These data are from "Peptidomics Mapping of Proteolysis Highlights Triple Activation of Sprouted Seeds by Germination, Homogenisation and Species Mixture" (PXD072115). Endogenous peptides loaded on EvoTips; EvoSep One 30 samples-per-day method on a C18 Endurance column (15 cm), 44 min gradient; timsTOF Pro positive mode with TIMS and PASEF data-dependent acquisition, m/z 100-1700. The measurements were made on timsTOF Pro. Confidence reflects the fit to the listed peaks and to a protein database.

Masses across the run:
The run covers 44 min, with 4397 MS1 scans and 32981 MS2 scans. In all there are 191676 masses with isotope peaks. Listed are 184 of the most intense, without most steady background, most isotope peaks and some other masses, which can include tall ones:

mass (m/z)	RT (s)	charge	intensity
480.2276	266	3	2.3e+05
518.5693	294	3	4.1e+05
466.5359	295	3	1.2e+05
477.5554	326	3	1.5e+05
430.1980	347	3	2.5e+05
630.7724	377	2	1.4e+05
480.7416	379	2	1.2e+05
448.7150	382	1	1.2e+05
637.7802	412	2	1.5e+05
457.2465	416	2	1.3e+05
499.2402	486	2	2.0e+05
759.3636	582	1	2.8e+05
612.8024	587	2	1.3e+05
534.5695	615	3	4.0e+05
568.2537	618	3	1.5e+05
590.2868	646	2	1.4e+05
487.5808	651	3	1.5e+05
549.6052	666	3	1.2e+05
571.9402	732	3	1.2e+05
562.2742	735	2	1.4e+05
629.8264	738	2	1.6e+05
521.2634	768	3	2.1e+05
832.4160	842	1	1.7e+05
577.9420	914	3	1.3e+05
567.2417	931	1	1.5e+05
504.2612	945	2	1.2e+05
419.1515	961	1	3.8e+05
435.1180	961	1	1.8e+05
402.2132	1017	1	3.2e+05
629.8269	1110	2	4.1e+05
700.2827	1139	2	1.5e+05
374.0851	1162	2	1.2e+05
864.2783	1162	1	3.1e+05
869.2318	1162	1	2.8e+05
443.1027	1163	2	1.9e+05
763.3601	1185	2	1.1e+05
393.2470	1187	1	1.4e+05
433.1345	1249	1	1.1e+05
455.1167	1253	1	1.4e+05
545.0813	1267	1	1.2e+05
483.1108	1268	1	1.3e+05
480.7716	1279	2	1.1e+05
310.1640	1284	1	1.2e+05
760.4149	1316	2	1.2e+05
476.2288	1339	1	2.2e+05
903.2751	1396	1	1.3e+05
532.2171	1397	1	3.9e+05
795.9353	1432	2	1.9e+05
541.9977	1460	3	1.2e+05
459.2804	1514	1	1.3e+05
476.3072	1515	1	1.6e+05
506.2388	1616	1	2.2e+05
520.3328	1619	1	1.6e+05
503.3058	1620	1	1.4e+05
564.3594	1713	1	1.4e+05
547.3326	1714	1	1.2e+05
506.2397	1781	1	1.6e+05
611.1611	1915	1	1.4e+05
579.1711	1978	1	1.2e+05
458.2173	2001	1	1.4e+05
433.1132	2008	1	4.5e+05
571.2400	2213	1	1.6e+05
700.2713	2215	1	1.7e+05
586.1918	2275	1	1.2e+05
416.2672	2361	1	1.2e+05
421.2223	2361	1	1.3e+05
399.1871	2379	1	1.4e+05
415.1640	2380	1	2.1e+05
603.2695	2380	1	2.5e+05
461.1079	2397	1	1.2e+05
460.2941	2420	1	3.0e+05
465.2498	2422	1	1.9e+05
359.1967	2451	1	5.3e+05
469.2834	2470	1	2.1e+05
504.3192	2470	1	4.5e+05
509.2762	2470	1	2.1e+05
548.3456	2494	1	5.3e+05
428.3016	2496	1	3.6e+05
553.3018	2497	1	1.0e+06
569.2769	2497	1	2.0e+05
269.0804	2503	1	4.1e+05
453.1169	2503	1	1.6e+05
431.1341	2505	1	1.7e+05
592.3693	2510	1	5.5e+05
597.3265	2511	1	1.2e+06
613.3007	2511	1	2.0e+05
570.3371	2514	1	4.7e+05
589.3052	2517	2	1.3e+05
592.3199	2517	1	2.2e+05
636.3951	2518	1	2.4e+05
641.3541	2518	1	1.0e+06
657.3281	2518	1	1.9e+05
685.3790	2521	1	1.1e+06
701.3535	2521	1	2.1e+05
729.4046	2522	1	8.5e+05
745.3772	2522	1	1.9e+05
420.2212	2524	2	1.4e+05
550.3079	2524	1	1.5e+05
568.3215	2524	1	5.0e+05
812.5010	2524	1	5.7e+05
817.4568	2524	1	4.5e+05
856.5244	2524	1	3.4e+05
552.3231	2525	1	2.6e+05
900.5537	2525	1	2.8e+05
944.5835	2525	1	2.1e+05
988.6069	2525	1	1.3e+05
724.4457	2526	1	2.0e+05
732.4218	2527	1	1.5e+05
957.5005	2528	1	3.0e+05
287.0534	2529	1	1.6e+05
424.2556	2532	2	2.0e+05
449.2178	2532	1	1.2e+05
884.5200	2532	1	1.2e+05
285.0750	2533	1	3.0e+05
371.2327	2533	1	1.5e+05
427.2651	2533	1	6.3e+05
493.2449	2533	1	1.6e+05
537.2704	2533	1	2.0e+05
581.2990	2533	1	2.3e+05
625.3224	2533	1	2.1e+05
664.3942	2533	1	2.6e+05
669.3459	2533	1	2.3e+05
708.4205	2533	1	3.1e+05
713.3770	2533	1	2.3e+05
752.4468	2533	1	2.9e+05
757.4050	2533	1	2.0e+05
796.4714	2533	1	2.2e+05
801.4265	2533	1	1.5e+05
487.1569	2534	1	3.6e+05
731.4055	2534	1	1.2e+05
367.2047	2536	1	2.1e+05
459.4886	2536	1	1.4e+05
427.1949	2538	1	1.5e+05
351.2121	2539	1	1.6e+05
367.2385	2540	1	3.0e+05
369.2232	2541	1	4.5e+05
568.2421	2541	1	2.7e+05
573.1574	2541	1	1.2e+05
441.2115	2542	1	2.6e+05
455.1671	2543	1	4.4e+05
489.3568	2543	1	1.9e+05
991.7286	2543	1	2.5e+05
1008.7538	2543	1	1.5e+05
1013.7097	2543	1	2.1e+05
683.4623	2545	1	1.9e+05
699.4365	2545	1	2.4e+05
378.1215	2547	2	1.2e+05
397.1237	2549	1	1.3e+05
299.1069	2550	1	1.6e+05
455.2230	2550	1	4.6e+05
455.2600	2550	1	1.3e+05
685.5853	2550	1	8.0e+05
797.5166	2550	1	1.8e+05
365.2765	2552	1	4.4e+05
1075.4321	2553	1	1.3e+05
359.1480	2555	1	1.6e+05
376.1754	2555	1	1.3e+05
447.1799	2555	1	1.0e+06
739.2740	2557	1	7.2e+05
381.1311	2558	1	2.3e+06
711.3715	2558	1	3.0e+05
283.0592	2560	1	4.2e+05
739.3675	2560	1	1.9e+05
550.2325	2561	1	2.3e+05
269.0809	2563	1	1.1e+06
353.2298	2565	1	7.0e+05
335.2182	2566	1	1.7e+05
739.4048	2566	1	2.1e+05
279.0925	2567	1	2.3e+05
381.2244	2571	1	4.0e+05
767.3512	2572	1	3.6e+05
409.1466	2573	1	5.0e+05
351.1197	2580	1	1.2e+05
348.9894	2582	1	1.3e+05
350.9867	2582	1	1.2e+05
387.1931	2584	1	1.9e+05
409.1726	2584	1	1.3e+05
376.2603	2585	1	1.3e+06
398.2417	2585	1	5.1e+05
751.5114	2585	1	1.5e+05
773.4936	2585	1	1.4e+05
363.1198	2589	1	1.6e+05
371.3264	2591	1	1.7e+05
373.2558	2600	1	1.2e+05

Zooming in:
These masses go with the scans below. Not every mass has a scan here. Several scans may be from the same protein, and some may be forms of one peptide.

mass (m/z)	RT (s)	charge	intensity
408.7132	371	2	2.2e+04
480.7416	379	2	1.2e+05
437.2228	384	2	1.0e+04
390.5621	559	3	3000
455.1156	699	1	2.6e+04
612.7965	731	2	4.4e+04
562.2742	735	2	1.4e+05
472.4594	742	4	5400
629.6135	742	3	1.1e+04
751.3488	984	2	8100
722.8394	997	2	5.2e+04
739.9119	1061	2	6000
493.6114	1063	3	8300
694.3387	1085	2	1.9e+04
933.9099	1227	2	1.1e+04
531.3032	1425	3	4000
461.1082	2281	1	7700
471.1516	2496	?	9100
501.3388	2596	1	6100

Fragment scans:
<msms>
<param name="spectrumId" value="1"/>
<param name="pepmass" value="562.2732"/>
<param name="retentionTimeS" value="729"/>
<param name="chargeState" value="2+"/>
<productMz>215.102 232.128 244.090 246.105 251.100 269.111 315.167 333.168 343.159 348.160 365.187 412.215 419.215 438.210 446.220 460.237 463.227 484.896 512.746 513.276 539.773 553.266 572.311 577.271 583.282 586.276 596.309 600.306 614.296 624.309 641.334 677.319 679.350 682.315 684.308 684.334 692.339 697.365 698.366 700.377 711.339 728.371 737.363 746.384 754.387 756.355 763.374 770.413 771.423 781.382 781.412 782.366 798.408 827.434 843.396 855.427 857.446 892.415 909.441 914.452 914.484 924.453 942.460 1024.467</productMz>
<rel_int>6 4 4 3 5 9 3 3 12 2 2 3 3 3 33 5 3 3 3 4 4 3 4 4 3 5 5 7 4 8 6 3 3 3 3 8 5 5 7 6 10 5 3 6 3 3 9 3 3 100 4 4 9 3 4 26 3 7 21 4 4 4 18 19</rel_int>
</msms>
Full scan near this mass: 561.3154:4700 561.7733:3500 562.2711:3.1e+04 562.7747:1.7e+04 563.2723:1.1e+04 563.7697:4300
Annotated peaks: 781.382 [y7], 446.220 [y8-H2O++], 855.427 [b8], 909.441 [y8], 1024.467 [y9], 942.460 [b9], 343.159 [b3], 269.111 [y2], 763.374 [y7-H2O], 798.408 [b7], 684.334 [y6], 892.415 [y8-NH3], 600.306 [PRTTGS internal], 215.102 [b2], 251.100 [y2-H2O], 596.309 [b5], 697.365 [b6], 924.453 [b9-H2O], 513.276 [PRTTG internal], 553.266 [precursor-H2O++], 512.746 [y9++], 315.167 [a3], 246.105 [TGS internal], 419.215 [b8-H2O++], 827.434 [a8], 770.413 [a7], 679.350 [b6-H2O], 463.227 [b9-NH3++]
Leading candidate: VDQPRTTGSY [secure]
From: Oleosin (LOC101488878, A0A1S2Y8R4)

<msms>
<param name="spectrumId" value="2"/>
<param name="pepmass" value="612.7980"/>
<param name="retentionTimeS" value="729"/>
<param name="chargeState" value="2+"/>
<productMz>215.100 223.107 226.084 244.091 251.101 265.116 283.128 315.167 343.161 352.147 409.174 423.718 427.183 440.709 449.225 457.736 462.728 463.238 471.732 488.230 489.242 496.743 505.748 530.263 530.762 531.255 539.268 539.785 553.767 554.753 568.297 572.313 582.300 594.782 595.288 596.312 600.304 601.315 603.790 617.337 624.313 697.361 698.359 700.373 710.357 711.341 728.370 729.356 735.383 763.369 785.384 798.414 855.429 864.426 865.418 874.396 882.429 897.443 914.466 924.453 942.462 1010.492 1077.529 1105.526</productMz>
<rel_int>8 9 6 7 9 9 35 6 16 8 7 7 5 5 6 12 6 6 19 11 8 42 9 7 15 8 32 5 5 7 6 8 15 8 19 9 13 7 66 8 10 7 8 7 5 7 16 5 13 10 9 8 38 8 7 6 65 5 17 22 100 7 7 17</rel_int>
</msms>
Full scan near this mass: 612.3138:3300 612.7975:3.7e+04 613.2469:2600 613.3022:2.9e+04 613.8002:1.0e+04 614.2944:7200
Compared with scan 1, the neutral mass is about 101.05 Da heavier. Recurring here: that scan's b2, b3, b5, b6, b7, b8 and b9. Moved by the same mass: scan 1's y6 to 785.384 (y7 here), y7 to 882.429 (y8 here), y8 to 1010.492 (y9 here).
Annotated peaks: 942.462 [b9], 603.790 [precursor-H2O++], 882.429 [y8], 496.743 [y9-H2O++], 855.429 [b8], 283.128 [y2], 924.453 [b9-H2O], 471.732 [b9++], 914.466 [a9], 1105.526 [b10], 343.161 [b3], 596.312 [b5], 223.107 [SY-CO internal], 785.384 [y7], 251.101 [SY internal], 265.116 [y2-H2O], 505.748 [y9++], 798.414 [b7], 215.100 [b2], 352.147 [y3-H2O], 864.426 [y8-H2O], 554.753 [y10-NH3++], 1010.492 [y9], 1077.529 [a10], 409.174 [y4-H2O], 697.361 [b6], 865.418 [y8-NH3], 244.091 [DQ internal], 315.167 [a3], 462.728 [b9-H2O++], 427.183 [y4]
Leading candidate: VDQPRTTGSYT [secure]
From: Oleosin (LOC101488878, A0A1S2Y8R4)

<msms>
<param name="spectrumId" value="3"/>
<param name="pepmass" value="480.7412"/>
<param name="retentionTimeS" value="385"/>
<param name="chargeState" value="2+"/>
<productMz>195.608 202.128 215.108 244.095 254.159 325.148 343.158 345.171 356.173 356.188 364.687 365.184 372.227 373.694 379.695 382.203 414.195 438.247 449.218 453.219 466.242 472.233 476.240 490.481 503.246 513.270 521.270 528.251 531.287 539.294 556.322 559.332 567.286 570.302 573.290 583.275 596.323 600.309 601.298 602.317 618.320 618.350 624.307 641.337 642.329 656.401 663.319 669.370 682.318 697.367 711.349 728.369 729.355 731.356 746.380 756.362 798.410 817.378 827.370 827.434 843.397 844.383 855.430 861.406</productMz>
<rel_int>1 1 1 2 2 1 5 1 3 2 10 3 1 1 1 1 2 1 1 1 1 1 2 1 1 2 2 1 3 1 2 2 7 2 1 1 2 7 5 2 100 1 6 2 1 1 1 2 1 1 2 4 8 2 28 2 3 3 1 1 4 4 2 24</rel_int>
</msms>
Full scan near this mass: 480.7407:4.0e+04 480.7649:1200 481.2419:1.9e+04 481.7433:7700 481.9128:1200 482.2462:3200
Compared with scan 1, this peptide measures about 163.06 Da lighter. Recurring here: that scan's b3, b5, b6, b7 and b8. Shifted by that mass: scan 1's y6 to 521.270 (y5 here), y7 to 618.320 (y6 here), y8 to 746.380 (y7 here), y9 to 861.406 (y8 here).
Annotated peaks: 618.320 [y6], 746.380 [y7], 861.406 [y8], 364.687 [y7-H2O++], 729.355 [y7-NH3], 600.309 [y6-H2O], 343.158 [b3], 601.298 [y6-NH3], 844.383 [y8-NH3], 728.369 [y7-H2O], 843.397 [y8-H2O], 365.184 [y7-NH3++], 798.410 [b7], 521.270 [y5], 244.095 [DQ internal], 669.370 [a6], 855.430 [b8], 254.159 [PR internal], 596.323 [b5], 325.148 [b3-H2O], 827.434 [a8], 697.367 [b6], 373.694 [y7++], 472.233 [precursor-NH3++]
Leading candidate: VDQPRTTGS [secure]
From: Oleosin (LOC101488878, A0A1S2Y8R4)

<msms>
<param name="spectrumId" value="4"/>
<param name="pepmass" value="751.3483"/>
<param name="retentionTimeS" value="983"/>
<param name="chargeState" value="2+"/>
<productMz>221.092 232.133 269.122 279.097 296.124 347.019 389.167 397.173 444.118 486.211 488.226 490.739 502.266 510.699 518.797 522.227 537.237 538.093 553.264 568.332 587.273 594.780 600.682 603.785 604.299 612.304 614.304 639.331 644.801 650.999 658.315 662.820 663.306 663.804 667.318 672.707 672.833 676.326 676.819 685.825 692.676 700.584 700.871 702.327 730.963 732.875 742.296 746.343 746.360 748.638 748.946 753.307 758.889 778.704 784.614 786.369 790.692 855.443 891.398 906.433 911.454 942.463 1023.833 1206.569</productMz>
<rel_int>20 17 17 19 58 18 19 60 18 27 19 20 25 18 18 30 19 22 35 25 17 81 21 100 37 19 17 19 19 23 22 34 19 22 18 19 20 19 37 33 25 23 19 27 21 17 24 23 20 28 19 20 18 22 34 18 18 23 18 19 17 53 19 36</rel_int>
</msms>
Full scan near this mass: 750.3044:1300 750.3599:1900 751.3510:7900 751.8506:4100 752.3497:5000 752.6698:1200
Annotated peaks: 603.785 [b11++], 594.780 [b11-H2O++], 397.173 [y4], 296.124 [y3], 942.463 [b9], 676.819 [b12-NH3++], 1206.569 [b11], 553.264 [b10++], 855.443 [b8], 676.326 [b12-H2O++]
Leading candidate: VDQPRTTGSYTYGG [favoured]
From: Oleosin (LOC101488878, A0A1S2Y8R4), if the peptide is right

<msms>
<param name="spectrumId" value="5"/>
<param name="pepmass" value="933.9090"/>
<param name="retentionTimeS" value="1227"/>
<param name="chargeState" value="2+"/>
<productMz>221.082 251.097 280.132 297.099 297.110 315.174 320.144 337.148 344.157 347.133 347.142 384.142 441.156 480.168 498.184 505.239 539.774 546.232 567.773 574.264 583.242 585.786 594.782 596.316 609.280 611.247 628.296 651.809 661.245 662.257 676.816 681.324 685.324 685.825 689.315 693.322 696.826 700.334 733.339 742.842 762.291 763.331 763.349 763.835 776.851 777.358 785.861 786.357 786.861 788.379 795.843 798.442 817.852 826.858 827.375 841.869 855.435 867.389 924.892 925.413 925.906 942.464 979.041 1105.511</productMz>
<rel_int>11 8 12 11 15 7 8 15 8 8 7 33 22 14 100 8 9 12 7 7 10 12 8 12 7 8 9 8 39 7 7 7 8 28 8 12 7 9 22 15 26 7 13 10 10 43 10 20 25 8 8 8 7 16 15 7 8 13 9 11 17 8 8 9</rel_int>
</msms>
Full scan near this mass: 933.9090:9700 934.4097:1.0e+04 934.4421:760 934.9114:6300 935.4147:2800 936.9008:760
Against scan 2, the neutral mass is about 642.22 Da heavier. Recurring here: that scan's b5, b8, b9 and b10. Moved by the same mass, divided by the ion's charge: that scan's y9++ to 826.858 (y15++ here).
Annotated peaks: 498.184 [y5], 777.358 [b15-NH3++], 661.245 [y6], 384.142 [y3], 762.291 [y7], 733.339 [b14-H2O++], 441.156 [y4], 826.858 [y15++], 297.110 [y2], 480.168 [y5-H2O], 867.389 [b16++], 596.316 [b5], 925.413 [precursor-NH3++], 776.851 [b15-H2O++], 785.861 [b15++], 1105.511 [b10], 924.892 [precursor-H2O++], 855.435 [b8], 942.464 [b9], 594.782 [b11-H2O++], 685.324 [b12++], 676.816 [b12-NH3++], 817.852 [y15-H2O++]
Leading candidate: VDQPRTTGSYTYGGSYD [secure]
From: Oleosin (LOC101488878, A0A1S2Y8R4)

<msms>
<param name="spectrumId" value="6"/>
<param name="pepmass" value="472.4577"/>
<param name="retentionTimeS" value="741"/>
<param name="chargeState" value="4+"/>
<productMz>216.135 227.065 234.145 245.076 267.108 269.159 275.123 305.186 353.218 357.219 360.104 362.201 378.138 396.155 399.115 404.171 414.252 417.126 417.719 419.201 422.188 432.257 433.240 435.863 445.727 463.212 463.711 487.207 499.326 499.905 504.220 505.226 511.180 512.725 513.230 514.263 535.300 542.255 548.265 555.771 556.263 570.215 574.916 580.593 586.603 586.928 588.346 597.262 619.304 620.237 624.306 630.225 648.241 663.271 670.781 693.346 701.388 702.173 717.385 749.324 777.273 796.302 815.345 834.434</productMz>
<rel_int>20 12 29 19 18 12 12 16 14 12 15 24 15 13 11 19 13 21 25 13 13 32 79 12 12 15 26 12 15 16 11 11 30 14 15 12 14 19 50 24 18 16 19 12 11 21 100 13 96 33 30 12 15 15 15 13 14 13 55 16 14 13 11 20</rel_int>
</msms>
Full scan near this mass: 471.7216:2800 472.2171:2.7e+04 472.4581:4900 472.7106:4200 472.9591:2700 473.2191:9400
Annotated peaks: 619.304 [y7], 433.240 [y5], 548.265 [y6], 624.306 [y12++], 511.180 [DEEH internal], 234.145 [y2], 417.719 [y9++], 362.201 [y4], 555.771 [y11++], 834.434 [y9], 216.135 [y2-H2O], 404.171 [EHH internal], 245.076 [b2], 305.186 [y3], 777.273 [b6], 227.065 [b2-H2O], 586.603 [y16+++]
Leading candidate: (ac)-SDEEHHFESKADAGASK [secure]
From: Pescadillo homolog (LOC101497235, A0A1S2YRD1)

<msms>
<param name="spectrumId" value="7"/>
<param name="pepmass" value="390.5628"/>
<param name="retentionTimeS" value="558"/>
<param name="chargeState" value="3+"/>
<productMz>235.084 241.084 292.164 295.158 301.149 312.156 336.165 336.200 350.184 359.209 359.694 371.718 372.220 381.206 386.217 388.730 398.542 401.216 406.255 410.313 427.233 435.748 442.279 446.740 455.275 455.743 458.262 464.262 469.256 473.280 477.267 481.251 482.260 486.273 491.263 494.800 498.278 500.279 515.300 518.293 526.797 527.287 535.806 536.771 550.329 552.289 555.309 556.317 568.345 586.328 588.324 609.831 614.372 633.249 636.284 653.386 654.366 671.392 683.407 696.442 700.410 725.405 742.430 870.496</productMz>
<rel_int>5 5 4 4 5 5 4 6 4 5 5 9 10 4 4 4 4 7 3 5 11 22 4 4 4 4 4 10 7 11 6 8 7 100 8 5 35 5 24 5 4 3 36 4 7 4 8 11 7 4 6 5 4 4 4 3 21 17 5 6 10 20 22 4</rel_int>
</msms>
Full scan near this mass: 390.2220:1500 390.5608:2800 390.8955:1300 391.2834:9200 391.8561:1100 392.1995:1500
Annotated peaks: 486.273 [y9++], 535.806 [y10++], 498.278 [b10++], 515.300 [y4], 742.430 [y7], 435.748 [y8++], 654.366 [y6-NH3], 725.405 [y7-NH3], 671.392 [y6], 427.233 [y8-NH3++], 371.718 [y7++], 482.260 [b5-NH3], 477.267 [y9-H2O++], 336.200 [y6++], 301.149 [TQA internal], 614.372 [y5], 870.496 [y8], 526.797 [y10-H2O++], 653.386 [y6-H2O], 527.287 [y10-NH3++]
Leading candidate: VVTQAGVPRSR [secure]
From: Nascent polypeptide-associated complex subunit alpha-like protein 1 (LOC101499238, A0A1S2XRB1)

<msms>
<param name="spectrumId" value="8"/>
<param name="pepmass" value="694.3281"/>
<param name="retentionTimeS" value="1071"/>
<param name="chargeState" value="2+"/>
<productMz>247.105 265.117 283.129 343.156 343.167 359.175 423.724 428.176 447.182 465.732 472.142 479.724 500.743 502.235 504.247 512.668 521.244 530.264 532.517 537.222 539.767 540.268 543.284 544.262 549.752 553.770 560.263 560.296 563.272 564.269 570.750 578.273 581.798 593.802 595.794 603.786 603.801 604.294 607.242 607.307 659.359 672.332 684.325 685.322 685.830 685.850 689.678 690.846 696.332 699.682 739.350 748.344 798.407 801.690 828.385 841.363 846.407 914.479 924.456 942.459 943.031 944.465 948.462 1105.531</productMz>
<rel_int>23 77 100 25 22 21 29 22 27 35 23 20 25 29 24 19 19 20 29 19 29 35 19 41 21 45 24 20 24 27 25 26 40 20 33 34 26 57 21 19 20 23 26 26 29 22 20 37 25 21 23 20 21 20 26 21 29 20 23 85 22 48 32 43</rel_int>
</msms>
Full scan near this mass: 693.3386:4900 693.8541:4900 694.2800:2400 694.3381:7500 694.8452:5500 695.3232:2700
Compared with scan 2, this peptide measures about 163.06 Da heavier. Recurring here: that scan's b3, b7, b9 and b10.
Annotated peaks: 283.129 [y2], 942.459 [b9], 265.117 [y2-H2O], 1105.531 [b10], 544.262 [b10-H2O++], 603.786 [b11++], 685.830 [precursor-H2O++ M+1], 578.273 [y10-H2O++], 685.322 [precursor-H2O++], 343.156 [b3], 924.456 [b9-H2O], 428.176 [y3-H2O], 798.407 [b7]
Leading candidate: VDQPRTTGSYTY [probable]
From: Oleosin (LOC101488878, A0A1S2Y8R4)

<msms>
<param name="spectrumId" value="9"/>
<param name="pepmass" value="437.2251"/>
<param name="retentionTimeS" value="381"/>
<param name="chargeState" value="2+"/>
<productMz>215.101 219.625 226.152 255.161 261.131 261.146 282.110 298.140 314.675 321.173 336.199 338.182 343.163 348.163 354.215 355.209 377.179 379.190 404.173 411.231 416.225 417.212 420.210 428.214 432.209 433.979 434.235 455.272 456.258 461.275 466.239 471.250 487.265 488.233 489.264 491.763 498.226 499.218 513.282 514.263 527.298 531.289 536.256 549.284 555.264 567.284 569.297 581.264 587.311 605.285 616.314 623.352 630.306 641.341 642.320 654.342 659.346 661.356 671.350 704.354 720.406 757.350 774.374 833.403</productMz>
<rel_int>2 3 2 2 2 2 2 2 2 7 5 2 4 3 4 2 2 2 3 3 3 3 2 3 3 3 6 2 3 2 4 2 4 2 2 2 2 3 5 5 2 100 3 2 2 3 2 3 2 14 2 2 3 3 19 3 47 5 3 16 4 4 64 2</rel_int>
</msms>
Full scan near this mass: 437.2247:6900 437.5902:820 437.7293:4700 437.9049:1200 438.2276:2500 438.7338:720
Against scan 3, this peptide measures about 87.03 Da lighter. Shared peaks include scan 3's b3. Moved by the same mass: that scan's y5 to 434.235 (y4 here), y6 to 531.289 (y5 here), y7 to 659.346 (y6 here), y8 to 774.374 (y7 here).
Annotated peaks: 531.289 [y5], 774.374 [y7], 659.346 [y6], 642.320 [y6-NH3], 321.173 [y6-H2O++], 434.235 [y4], 514.263 [y5-NH3], 513.282 [y5-H2O], 343.163 [b3], 757.350 [y7-NH3], 641.341 [y6-H2O], 456.258 [PRTT internal], 416.225 [y4-H2O], 417.212 [y4-NH3], 355.209 [PRT internal], 215.101 [b2]
Leading candidate: VDQPRTTG [secure]
From: Oleosin (LOC101488878, A0A1S2Y8R4)

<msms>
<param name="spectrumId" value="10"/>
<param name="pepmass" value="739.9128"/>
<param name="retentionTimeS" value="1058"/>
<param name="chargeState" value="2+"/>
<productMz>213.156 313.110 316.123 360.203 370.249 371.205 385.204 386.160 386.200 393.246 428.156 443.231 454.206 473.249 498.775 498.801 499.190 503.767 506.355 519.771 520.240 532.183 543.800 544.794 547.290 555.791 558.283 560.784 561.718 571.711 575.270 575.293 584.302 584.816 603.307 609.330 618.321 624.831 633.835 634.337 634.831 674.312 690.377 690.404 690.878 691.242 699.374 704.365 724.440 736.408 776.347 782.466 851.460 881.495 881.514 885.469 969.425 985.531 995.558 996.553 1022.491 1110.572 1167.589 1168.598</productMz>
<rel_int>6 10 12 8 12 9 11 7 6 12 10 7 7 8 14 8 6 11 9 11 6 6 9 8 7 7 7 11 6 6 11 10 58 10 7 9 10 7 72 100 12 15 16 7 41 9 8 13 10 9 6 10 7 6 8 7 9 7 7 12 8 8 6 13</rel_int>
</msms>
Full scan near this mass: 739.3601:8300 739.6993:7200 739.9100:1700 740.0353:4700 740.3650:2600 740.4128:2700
Annotated peaks: 634.337 [y13++ M+1], 633.835 [y13++], 584.302 [y12++], 690.377 [y14++], 393.246 [y3], 385.204 [IVGD internal], 575.293 [y12-H2O++], 543.800 [b12++], 699.374 [b8], 881.514 [y8], 1110.572 [y11], 624.831 [y13-H2O++], 547.290 [y11-NH3++], 555.791 [y11++], 995.558 [y10], 985.531 [b11], 213.156 [b2], 1167.589 [y12]
Leading candidate: VIVGDGGTGKTTFVK [secure]
From: GTP-binding nuclear protein (LOC101488432, Q9FSZ5)

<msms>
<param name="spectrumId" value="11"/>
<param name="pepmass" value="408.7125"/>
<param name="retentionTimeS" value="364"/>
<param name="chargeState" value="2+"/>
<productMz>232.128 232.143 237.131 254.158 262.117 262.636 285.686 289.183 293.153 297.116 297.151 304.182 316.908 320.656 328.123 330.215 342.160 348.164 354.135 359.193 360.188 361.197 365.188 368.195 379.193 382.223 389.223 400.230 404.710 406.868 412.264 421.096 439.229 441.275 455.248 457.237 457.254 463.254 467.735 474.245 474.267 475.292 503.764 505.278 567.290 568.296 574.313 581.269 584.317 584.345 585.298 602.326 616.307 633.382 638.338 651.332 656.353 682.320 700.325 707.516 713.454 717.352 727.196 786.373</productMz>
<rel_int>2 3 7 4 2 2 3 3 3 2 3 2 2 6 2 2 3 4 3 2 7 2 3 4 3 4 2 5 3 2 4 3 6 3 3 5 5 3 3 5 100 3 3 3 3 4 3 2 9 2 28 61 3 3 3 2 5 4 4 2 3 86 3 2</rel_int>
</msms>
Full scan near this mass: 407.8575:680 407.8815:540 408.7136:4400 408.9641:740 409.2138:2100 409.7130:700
Relative to scan 9, the neutral mass is about 57.03 Da lighter. Moved by the same mass: that scan's y5 to 474.267 (y4 here), y6 to 602.326 (y5 here), y7 to 717.352 (y6 here).
Annotated peaks: 474.267 [y4], 717.352 [y6], 602.326 [y5], 585.298 [y5-NH3], 584.317 [y5-H2O], 360.188 [y3-NH3], 457.237 [y4-NH3], 382.223 [QPR internal], 700.325 [y6-NH3], 293.153 [y5-NH3++]
Leading candidate: VDQPRTT [secure]
From: Oleosin (LOC101488878, A0A1S2Y8R4)

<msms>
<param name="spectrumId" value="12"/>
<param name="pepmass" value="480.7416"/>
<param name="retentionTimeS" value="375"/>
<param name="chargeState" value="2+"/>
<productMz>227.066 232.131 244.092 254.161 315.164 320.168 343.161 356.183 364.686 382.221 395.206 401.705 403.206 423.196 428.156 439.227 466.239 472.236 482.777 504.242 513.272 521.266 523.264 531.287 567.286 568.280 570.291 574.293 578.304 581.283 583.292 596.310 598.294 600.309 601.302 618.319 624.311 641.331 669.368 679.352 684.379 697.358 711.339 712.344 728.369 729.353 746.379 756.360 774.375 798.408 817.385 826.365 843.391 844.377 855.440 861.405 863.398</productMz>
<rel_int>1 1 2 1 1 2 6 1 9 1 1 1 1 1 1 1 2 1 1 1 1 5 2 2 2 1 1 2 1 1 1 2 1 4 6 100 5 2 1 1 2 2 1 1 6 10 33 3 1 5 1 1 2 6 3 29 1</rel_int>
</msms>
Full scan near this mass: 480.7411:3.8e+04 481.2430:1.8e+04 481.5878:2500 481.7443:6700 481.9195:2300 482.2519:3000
The same precursor as scan 3 and at about the same time. The peaks in common include that scan's b5, b6, b7, b8, y5, y6, y7 and y8.
Annotated peaks: 618.319 [y6], 746.379 [y7], 861.405 [y8], 729.353 [y7-NH3], 364.686 [y7-H2O++], 844.377 [y8-NH3], 343.161 [b3], 728.369 [y7-H2O], 521.266 [y5], 798.408 [b7], 600.309 [y6-H2O], 855.440 [b8], 244.092 [DQ internal], 596.310 [b5], 697.358 [b6], 843.391 [y8-H2O], 669.368 [a6], 504.242 [y5-NH3], 254.161 [PR internal], 382.221 [QPR internal], 315.164 [a3], 679.352 [b6-H2O], 578.304 [b5-H2O]
Leading candidate: VDQPRTTGS [secure]
From: Oleosin (LOC101488878, A0A1S2Y8R4)

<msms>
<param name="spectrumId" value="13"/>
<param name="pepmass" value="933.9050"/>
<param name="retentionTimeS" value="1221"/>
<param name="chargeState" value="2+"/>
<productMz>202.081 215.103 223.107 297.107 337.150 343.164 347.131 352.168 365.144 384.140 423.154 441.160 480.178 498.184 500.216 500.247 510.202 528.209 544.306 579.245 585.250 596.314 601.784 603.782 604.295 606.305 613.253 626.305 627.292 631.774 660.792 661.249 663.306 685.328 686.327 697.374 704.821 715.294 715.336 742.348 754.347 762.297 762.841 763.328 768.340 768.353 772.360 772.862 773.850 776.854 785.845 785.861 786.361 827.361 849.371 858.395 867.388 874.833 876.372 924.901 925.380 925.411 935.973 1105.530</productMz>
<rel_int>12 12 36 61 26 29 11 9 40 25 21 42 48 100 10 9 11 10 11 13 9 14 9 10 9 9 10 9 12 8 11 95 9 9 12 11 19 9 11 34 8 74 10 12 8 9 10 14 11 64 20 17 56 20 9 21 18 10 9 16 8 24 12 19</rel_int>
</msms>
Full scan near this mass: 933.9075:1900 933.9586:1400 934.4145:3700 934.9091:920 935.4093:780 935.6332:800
Same precursor as scan 5 and at about the same time. The peaks in common include scan 5's b15++, b16++, y2, y3, y4, y5, y6 and y7.
Annotated peaks: 498.184 [y5], 661.249 [y6], 762.297 [y7], 776.854 [b15-H2O++], 297.107 [y2], 480.178 [y5-H2O], 441.160 [y4], 365.144 [YGGS internal], 742.348 [b14++], 343.164 [b3], 384.140 [y3], 925.411 [precursor-NH3++], 423.154 [y4-H2O], 858.395 [b16-H2O++], 1105.530 [b10], 704.821 [b13-H2O++], 867.388 [b16++], 785.861 [b15++], 924.901 [precursor-H2O++], 596.314 [b5], 202.081 [GGS internal], 215.103 [b2], 697.374 [b6], 603.782 [b11++], 762.841 [y14++], 685.328 [b12++]
Leading candidate: VDQPRTTGSYTYGGSYD [secure]
From: Oleosin (LOC101488878, A0A1S2Y8R4)

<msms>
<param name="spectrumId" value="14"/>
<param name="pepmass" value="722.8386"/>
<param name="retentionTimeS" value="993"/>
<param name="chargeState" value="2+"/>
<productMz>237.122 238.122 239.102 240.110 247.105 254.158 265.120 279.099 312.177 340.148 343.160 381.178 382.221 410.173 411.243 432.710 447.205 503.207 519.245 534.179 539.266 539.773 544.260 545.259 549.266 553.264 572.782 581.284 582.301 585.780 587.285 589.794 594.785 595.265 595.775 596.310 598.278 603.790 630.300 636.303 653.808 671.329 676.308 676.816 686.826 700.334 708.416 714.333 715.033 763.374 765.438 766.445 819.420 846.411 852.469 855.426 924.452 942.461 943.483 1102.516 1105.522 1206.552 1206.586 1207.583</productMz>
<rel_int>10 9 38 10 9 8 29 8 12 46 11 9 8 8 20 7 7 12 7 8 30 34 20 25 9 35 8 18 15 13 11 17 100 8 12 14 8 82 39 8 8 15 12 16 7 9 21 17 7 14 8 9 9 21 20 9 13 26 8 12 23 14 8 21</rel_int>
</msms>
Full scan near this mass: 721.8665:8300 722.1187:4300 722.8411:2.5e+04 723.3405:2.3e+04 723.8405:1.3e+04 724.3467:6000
Against scan 8, this peptide measures about 57.02 Da heavier. Recurring here: that scan's b3, b9, b10 and b11++. Moved by the same mass: scan 8's b7 to 855.426 (b8 here), y2 to 340.148 (y3 here).
Annotated peaks: 594.785 [b11-H2O++], 603.790 [b11++], 340.148 [y3], 239.102 [y2], 553.264 [b10++], 942.461 [b9], 1105.522 [b10], 544.260 [b10-H2O++], 676.816 [b12-NH3++], 596.310 [b5], 924.452 [b9-H2O], 503.207 [y4], 676.308 [b12-H2O++], 1102.516 [y10], 343.160 [b3], 855.426 [b8], 382.221 [QPR internal], 254.158 [PR internal], 1206.586 [b11]
Leading candidate: VDQPRTTGSYTYG [secure]
From: Oleosin (LOC101488878, A0A1S2Y8R4)

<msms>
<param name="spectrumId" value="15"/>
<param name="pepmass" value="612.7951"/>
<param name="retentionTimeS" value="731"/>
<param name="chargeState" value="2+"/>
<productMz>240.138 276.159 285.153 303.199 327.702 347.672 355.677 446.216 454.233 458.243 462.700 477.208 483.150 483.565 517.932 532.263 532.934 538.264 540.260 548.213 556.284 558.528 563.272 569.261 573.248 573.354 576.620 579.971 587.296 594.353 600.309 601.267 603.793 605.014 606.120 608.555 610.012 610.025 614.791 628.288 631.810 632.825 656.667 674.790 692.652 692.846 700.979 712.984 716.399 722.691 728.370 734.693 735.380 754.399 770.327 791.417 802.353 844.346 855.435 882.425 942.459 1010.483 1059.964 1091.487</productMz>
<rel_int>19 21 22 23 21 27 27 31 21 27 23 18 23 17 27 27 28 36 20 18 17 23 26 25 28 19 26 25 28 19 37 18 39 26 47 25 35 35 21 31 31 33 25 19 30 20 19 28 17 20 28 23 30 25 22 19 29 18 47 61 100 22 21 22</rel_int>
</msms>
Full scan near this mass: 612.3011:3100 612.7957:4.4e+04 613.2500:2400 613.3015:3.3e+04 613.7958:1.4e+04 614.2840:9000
Same precursor as scan 2 and at about the same time. Shared peaks include scan 2's b8, b9, y8 and y9.
Annotated peaks: 942.459 [b9], 882.425 [y8], 855.435 [b8], 603.793 [precursor-H2O++], 1010.483 [y9]
Leading candidate: VDQPRTTGSYT [secure]
From: Oleosin (LOC101488878, A0A1S2Y8R4)

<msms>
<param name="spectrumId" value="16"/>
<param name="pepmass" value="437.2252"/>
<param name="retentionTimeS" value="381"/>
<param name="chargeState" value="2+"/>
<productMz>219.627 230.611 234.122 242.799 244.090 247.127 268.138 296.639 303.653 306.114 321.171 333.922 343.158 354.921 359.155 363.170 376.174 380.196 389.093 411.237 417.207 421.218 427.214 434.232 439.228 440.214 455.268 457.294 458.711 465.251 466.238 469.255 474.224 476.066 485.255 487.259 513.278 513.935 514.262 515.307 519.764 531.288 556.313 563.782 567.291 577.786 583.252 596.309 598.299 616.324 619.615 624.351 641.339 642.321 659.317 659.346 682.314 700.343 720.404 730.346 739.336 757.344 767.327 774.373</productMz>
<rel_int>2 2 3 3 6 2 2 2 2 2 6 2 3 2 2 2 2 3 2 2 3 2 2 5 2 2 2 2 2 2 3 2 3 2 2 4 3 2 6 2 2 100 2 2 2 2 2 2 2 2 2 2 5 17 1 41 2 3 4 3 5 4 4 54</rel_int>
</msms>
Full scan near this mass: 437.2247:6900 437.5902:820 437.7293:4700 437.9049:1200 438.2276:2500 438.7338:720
Same precursor as scan 9 and at about the same time. Recurring here: scan 9's b3, y4, y5, y6 and y7.
Annotated peaks: 531.288 [y5], 774.373 [y7], 659.346 [y6], 642.321 [y6-NH3], 321.171 [y6-H2O++], 514.262 [y5-NH3], 434.232 [y4], 641.339 [y6-H2O], 757.344 [y7-NH3], 417.207 [y4-NH3], 513.278 [y5-H2O], 343.158 [b3], 440.214 [b4], 596.309 [b5]
Leading candidate: VDQPRTTG [secure]
From: Oleosin (LOC101488878, A0A1S2Y8R4)

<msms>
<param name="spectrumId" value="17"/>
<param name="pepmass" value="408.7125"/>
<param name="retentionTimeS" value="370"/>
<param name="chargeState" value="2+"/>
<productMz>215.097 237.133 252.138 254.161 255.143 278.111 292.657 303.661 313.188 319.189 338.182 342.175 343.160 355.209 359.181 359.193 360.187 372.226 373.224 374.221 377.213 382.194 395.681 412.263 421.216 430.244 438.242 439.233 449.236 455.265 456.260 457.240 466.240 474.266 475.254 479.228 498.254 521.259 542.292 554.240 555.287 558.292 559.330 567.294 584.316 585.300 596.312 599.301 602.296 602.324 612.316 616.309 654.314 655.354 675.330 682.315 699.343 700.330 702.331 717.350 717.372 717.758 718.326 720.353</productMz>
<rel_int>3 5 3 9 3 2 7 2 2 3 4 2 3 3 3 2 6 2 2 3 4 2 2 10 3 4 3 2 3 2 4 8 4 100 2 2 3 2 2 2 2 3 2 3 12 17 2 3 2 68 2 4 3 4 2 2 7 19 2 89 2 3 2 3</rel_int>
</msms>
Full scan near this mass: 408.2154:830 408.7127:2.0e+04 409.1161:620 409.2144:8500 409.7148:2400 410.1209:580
The same precursor as scan 11 and at about the same time. Recurring here: that scan's y4, y5 and y6.
Annotated peaks: 474.266 [y4], 717.350 [y6], 602.324 [y5], 700.330 [y6-NH3], 585.300 [y5-NH3], 584.316 [y5-H2O], 254.161 [PR internal], 457.240 [y4-NH3], 292.657 [y5-H2O++], 699.343 [y6-H2O], 360.187 [y3-NH3], 377.213 [y3], 456.260 [y4-H2O], 359.181 [y6++], 343.160 [b3], 355.209 [PRT internal], 596.312 [b5]
Leading candidate: VDQPRTT [secure]
From: Oleosin (LOC101488878, A0A1S2Y8R4)

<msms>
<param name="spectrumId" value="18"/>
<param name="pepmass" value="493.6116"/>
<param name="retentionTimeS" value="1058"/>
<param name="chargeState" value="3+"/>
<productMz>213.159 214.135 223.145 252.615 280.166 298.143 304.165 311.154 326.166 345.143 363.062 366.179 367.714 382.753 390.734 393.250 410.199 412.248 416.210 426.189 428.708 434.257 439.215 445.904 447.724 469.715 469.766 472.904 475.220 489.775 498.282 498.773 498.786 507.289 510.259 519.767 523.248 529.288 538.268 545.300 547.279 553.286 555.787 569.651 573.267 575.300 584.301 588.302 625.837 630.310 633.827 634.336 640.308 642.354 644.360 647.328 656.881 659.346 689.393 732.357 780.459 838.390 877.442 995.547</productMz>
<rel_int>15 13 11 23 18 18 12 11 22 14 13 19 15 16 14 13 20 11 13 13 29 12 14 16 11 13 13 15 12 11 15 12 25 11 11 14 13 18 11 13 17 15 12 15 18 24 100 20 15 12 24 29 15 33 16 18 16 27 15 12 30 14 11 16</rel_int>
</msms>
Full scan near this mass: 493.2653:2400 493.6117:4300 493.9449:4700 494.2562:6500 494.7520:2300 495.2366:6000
Same neutral mass as scan 10, in a different charge state and at about the same time. Shared peaks include scan 10's b2, y3, y10, y11++, y12++ and y13++.
Annotated peaks: 584.301 [y12++], 780.459 [y7], 575.300 [y12-H2O++], 633.827 [y13++], 547.279 [y11-NH3++], 995.547 [y10], 213.159 [b2], 498.282 [y10++], 390.734 [y7++], 393.250 [y3], 469.766 [y9++], 555.787 [y11++]
Leading candidate: VIVGDGGTGKTTFVK [secure]
From: GTP-binding nuclear protein (LOC101488432, Q9FSZ5)

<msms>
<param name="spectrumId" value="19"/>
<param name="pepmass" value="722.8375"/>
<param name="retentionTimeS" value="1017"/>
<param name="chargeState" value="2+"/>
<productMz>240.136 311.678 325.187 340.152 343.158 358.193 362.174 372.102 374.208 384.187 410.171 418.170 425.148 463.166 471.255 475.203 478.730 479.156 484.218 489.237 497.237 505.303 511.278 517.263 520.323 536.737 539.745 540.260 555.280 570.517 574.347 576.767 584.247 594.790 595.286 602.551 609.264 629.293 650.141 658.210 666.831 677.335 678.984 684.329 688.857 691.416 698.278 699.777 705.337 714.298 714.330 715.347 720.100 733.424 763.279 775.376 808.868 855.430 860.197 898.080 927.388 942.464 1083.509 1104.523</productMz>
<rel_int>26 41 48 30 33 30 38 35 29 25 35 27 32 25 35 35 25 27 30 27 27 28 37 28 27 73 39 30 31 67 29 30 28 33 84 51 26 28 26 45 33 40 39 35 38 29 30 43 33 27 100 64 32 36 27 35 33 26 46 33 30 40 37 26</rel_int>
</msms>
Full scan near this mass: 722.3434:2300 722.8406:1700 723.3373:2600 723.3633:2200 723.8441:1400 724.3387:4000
Annotated peaks: 714.330 [precursor-NH3++], 595.286 [b11-NH3++], 942.464 [b9], 594.790 [b11-H2O++], 343.158 [b3], 340.152 [y3], 855.430 [b8]
Leading candidate: VDQPRTTGSYTYG [uncertain]
From: Oleosin (LOC101488878, A0A1S2Y8R4), if the peptide is right

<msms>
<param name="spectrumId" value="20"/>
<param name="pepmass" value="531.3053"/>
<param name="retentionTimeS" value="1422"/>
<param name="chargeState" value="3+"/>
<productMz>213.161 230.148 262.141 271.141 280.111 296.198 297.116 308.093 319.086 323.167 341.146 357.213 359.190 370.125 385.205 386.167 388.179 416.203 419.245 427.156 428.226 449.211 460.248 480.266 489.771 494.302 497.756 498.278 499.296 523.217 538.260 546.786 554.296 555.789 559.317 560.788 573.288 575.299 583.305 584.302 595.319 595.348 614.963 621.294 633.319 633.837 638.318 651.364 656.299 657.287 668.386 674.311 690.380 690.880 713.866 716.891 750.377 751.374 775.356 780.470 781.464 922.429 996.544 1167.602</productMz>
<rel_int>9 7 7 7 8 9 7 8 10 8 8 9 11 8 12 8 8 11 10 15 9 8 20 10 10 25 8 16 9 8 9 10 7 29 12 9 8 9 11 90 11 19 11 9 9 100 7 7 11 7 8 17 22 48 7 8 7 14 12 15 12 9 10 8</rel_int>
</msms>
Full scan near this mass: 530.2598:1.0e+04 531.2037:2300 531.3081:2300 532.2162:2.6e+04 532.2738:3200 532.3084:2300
Relative to scan 18, this peptide measures about 113.08 Da heavier. Shared peaks include that scan's y7, y10++, y11++, y12++ and y13++.
Annotated peaks: 633.837 [y13++], 584.302 [y12++], 555.789 [y11++], 494.302 [y4], 690.380 [y14++], 595.348 [y5], 498.278 [y10++], 780.470 [y7], 546.786 [y11-H2O++], 489.771 [y10-NH3++], 499.296 [b11++], 575.299 [y12-H2O++], 213.161 [b2], 1167.602 [y12], 230.148 [KT internal]
Leading candidate: LVIVGDGGTGKTTFVK [secure]
From: GTP-binding nuclear protein (LOC101488432, Q9FSZ5)

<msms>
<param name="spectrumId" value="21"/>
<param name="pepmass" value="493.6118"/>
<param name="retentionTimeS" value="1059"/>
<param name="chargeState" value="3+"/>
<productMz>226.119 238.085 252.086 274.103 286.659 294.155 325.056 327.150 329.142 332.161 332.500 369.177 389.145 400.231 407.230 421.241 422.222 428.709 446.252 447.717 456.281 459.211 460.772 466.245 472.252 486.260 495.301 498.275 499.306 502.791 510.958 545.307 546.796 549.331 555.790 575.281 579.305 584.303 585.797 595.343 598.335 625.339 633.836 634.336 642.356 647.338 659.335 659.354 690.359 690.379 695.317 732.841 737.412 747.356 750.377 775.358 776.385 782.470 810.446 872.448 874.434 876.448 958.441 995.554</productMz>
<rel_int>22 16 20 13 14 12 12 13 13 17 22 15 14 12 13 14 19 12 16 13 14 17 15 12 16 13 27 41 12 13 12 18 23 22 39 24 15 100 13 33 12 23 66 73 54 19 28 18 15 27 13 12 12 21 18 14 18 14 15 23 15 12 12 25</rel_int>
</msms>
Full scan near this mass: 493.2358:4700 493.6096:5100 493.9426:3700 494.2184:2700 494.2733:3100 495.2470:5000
Same precursor as scan 18 and at about the same time. The peaks in common include scan 18's y10, y10++, y11++, y12++ and y13++.
Annotated peaks: 584.303 [y12++], 634.336 [y13++ M+1], 633.836 [y13++], 498.275 [y10++], 555.790 [y11++], 595.343 [y5], 690.379 [y14++], 995.554 [y10], 329.142 [VGDG internal]
Leading candidate: VIVGDGGTGKTTFVK [probable]
From: GTP-binding nuclear protein (LOC101488432, Q9FSZ5)

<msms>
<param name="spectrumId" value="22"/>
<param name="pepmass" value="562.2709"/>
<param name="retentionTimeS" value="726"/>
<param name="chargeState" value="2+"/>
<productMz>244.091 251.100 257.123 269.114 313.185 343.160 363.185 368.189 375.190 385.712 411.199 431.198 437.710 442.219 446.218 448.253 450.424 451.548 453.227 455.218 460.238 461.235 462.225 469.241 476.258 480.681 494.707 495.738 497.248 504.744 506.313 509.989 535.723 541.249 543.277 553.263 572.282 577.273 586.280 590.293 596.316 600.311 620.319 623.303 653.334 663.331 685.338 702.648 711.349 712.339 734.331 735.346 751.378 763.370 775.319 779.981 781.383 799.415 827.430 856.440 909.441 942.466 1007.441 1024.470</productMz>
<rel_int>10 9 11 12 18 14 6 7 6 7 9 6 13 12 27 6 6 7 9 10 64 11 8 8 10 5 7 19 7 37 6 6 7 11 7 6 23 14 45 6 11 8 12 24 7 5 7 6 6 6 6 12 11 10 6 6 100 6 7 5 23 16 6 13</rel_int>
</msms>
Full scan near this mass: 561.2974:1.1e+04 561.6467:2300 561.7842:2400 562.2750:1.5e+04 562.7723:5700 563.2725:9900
Same precursor as scan 1 and at about the same time. Shared peaks include that scan's b3, b5, b9, y2, y7, y8 and y9.
Annotated peaks: 781.383 [y7], 446.218 [y8-H2O++], 909.441 [y8], 942.466 [b9], 343.160 [b3], 1024.470 [y9], 269.114 [y2], 596.316 [b5], 763.370 [y7-H2O], 251.100 [y2-H2O], 600.311 [PRTTGS internal], 497.248 [DQPR internal], 1007.441 [y9-NH3], 553.263 [precursor-H2O++]
Leading candidate: VDQPRTTGSY [secure]
From: Oleosin (LOC101488878, A0A1S2Y8R4)

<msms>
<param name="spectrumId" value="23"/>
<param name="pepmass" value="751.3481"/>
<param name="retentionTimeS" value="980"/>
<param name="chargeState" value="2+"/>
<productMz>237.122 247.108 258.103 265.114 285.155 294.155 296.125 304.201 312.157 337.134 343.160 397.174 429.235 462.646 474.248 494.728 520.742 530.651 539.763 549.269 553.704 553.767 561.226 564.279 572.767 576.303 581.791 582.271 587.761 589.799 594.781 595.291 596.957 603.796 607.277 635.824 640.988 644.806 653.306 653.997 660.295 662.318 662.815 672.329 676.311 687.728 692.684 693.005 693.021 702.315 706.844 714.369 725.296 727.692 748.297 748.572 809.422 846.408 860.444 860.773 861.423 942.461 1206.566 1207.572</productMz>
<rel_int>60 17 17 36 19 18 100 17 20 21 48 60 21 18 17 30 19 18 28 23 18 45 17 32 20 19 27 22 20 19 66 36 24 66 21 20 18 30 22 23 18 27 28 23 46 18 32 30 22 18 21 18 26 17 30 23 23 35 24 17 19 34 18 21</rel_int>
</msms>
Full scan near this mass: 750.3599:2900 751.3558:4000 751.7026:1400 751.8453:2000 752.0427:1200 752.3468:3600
Relative to scan 14, the neutral mass is about 57.02 Da heavier. The peaks in common include that scan's b3, b9, b11 and b11++. Moved by the same mass: scan 14's y2 to 296.125 (y3 here), y3 to 397.174 (y4 here).
Annotated peaks: 296.125 [y3], 594.781 [b11-H2O++], 603.796 [b11++], 397.174 [y4], 343.160 [b3], 676.311 [b12-H2O++], 942.461 [b9], 1207.572 [b11 M+1], 1206.566 [b11]
Leading candidate: VDQPRTTGSYTYGG [uncertain]
From: Oleosin (LOC101488878, A0A1S2Y8R4), if the peptide is right

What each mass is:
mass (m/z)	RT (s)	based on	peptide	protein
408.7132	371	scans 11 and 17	VDQPRTT	Oleosin (A0A1S2Y8R4)
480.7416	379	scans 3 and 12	VDQPRTTGS	Oleosin (A0A1S2Y8R4)
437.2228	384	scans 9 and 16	VDQPRTTG	Oleosin (A0A1S2Y8R4)
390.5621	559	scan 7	VVTQAGVPRSR	Nascent polypeptide-associated complex subunit alpha-like protein 1 (A0A1S2XRB1)
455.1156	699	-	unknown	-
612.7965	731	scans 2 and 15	VDQPRTTGSYT	Oleosin (A0A1S2Y8R4)
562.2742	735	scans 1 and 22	VDQPRTTGSY	Oleosin (A0A1S2Y8R4)
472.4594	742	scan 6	(ac)-SDEEHHFESKADAGASK	Pescadillo homolog (A0A1S2YRD1)
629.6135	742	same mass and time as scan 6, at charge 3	(ac)-SDEEHHFESKADAGASK	Pescadillo homolog (A0A1S2YRD1)
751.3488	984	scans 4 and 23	VDQPRTTGSYTYGG (uncertain)	Oleosin (A0A1S2Y8R4), if the peptide is right
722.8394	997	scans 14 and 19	VDQPRTTGSYTYG	Oleosin (A0A1S2Y8R4)
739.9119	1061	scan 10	VIVGDGGTGKTTFVK	GTP-binding nuclear protein (Q9FSZ5)
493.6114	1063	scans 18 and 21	VIVGDGGTGKTTFVK	GTP-binding nuclear protein (Q9FSZ5)
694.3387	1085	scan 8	VDQPRTTGSYTY	Oleosin (A0A1S2Y8R4)
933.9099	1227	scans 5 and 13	VDQPRTTGSYTYGGSYD	Oleosin (A0A1S2Y8R4)
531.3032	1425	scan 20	LVIVGDGGTGKTTFVK	GTP-binding nuclear protein (Q9FSZ5)
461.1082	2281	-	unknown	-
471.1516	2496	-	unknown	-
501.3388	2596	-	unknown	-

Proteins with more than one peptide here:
- Scans 1, 2, 3, 5, 8, 9, 11, 12, 13, 14, 15, 16, 17 and 22: 8 peptides of Oleosin (LOC101488878, A0A1S2Y8R4). These scans cover residues 2-18 of its 153 residues. Scans 4, 19 and 23 may belong here too.
- Scans 10, 18, 20 and 21: 2 peptides of GTP-binding nuclear protein (LOC101488432, Q9FSZ5). These scans cover residues 16-31 of its 221 residues.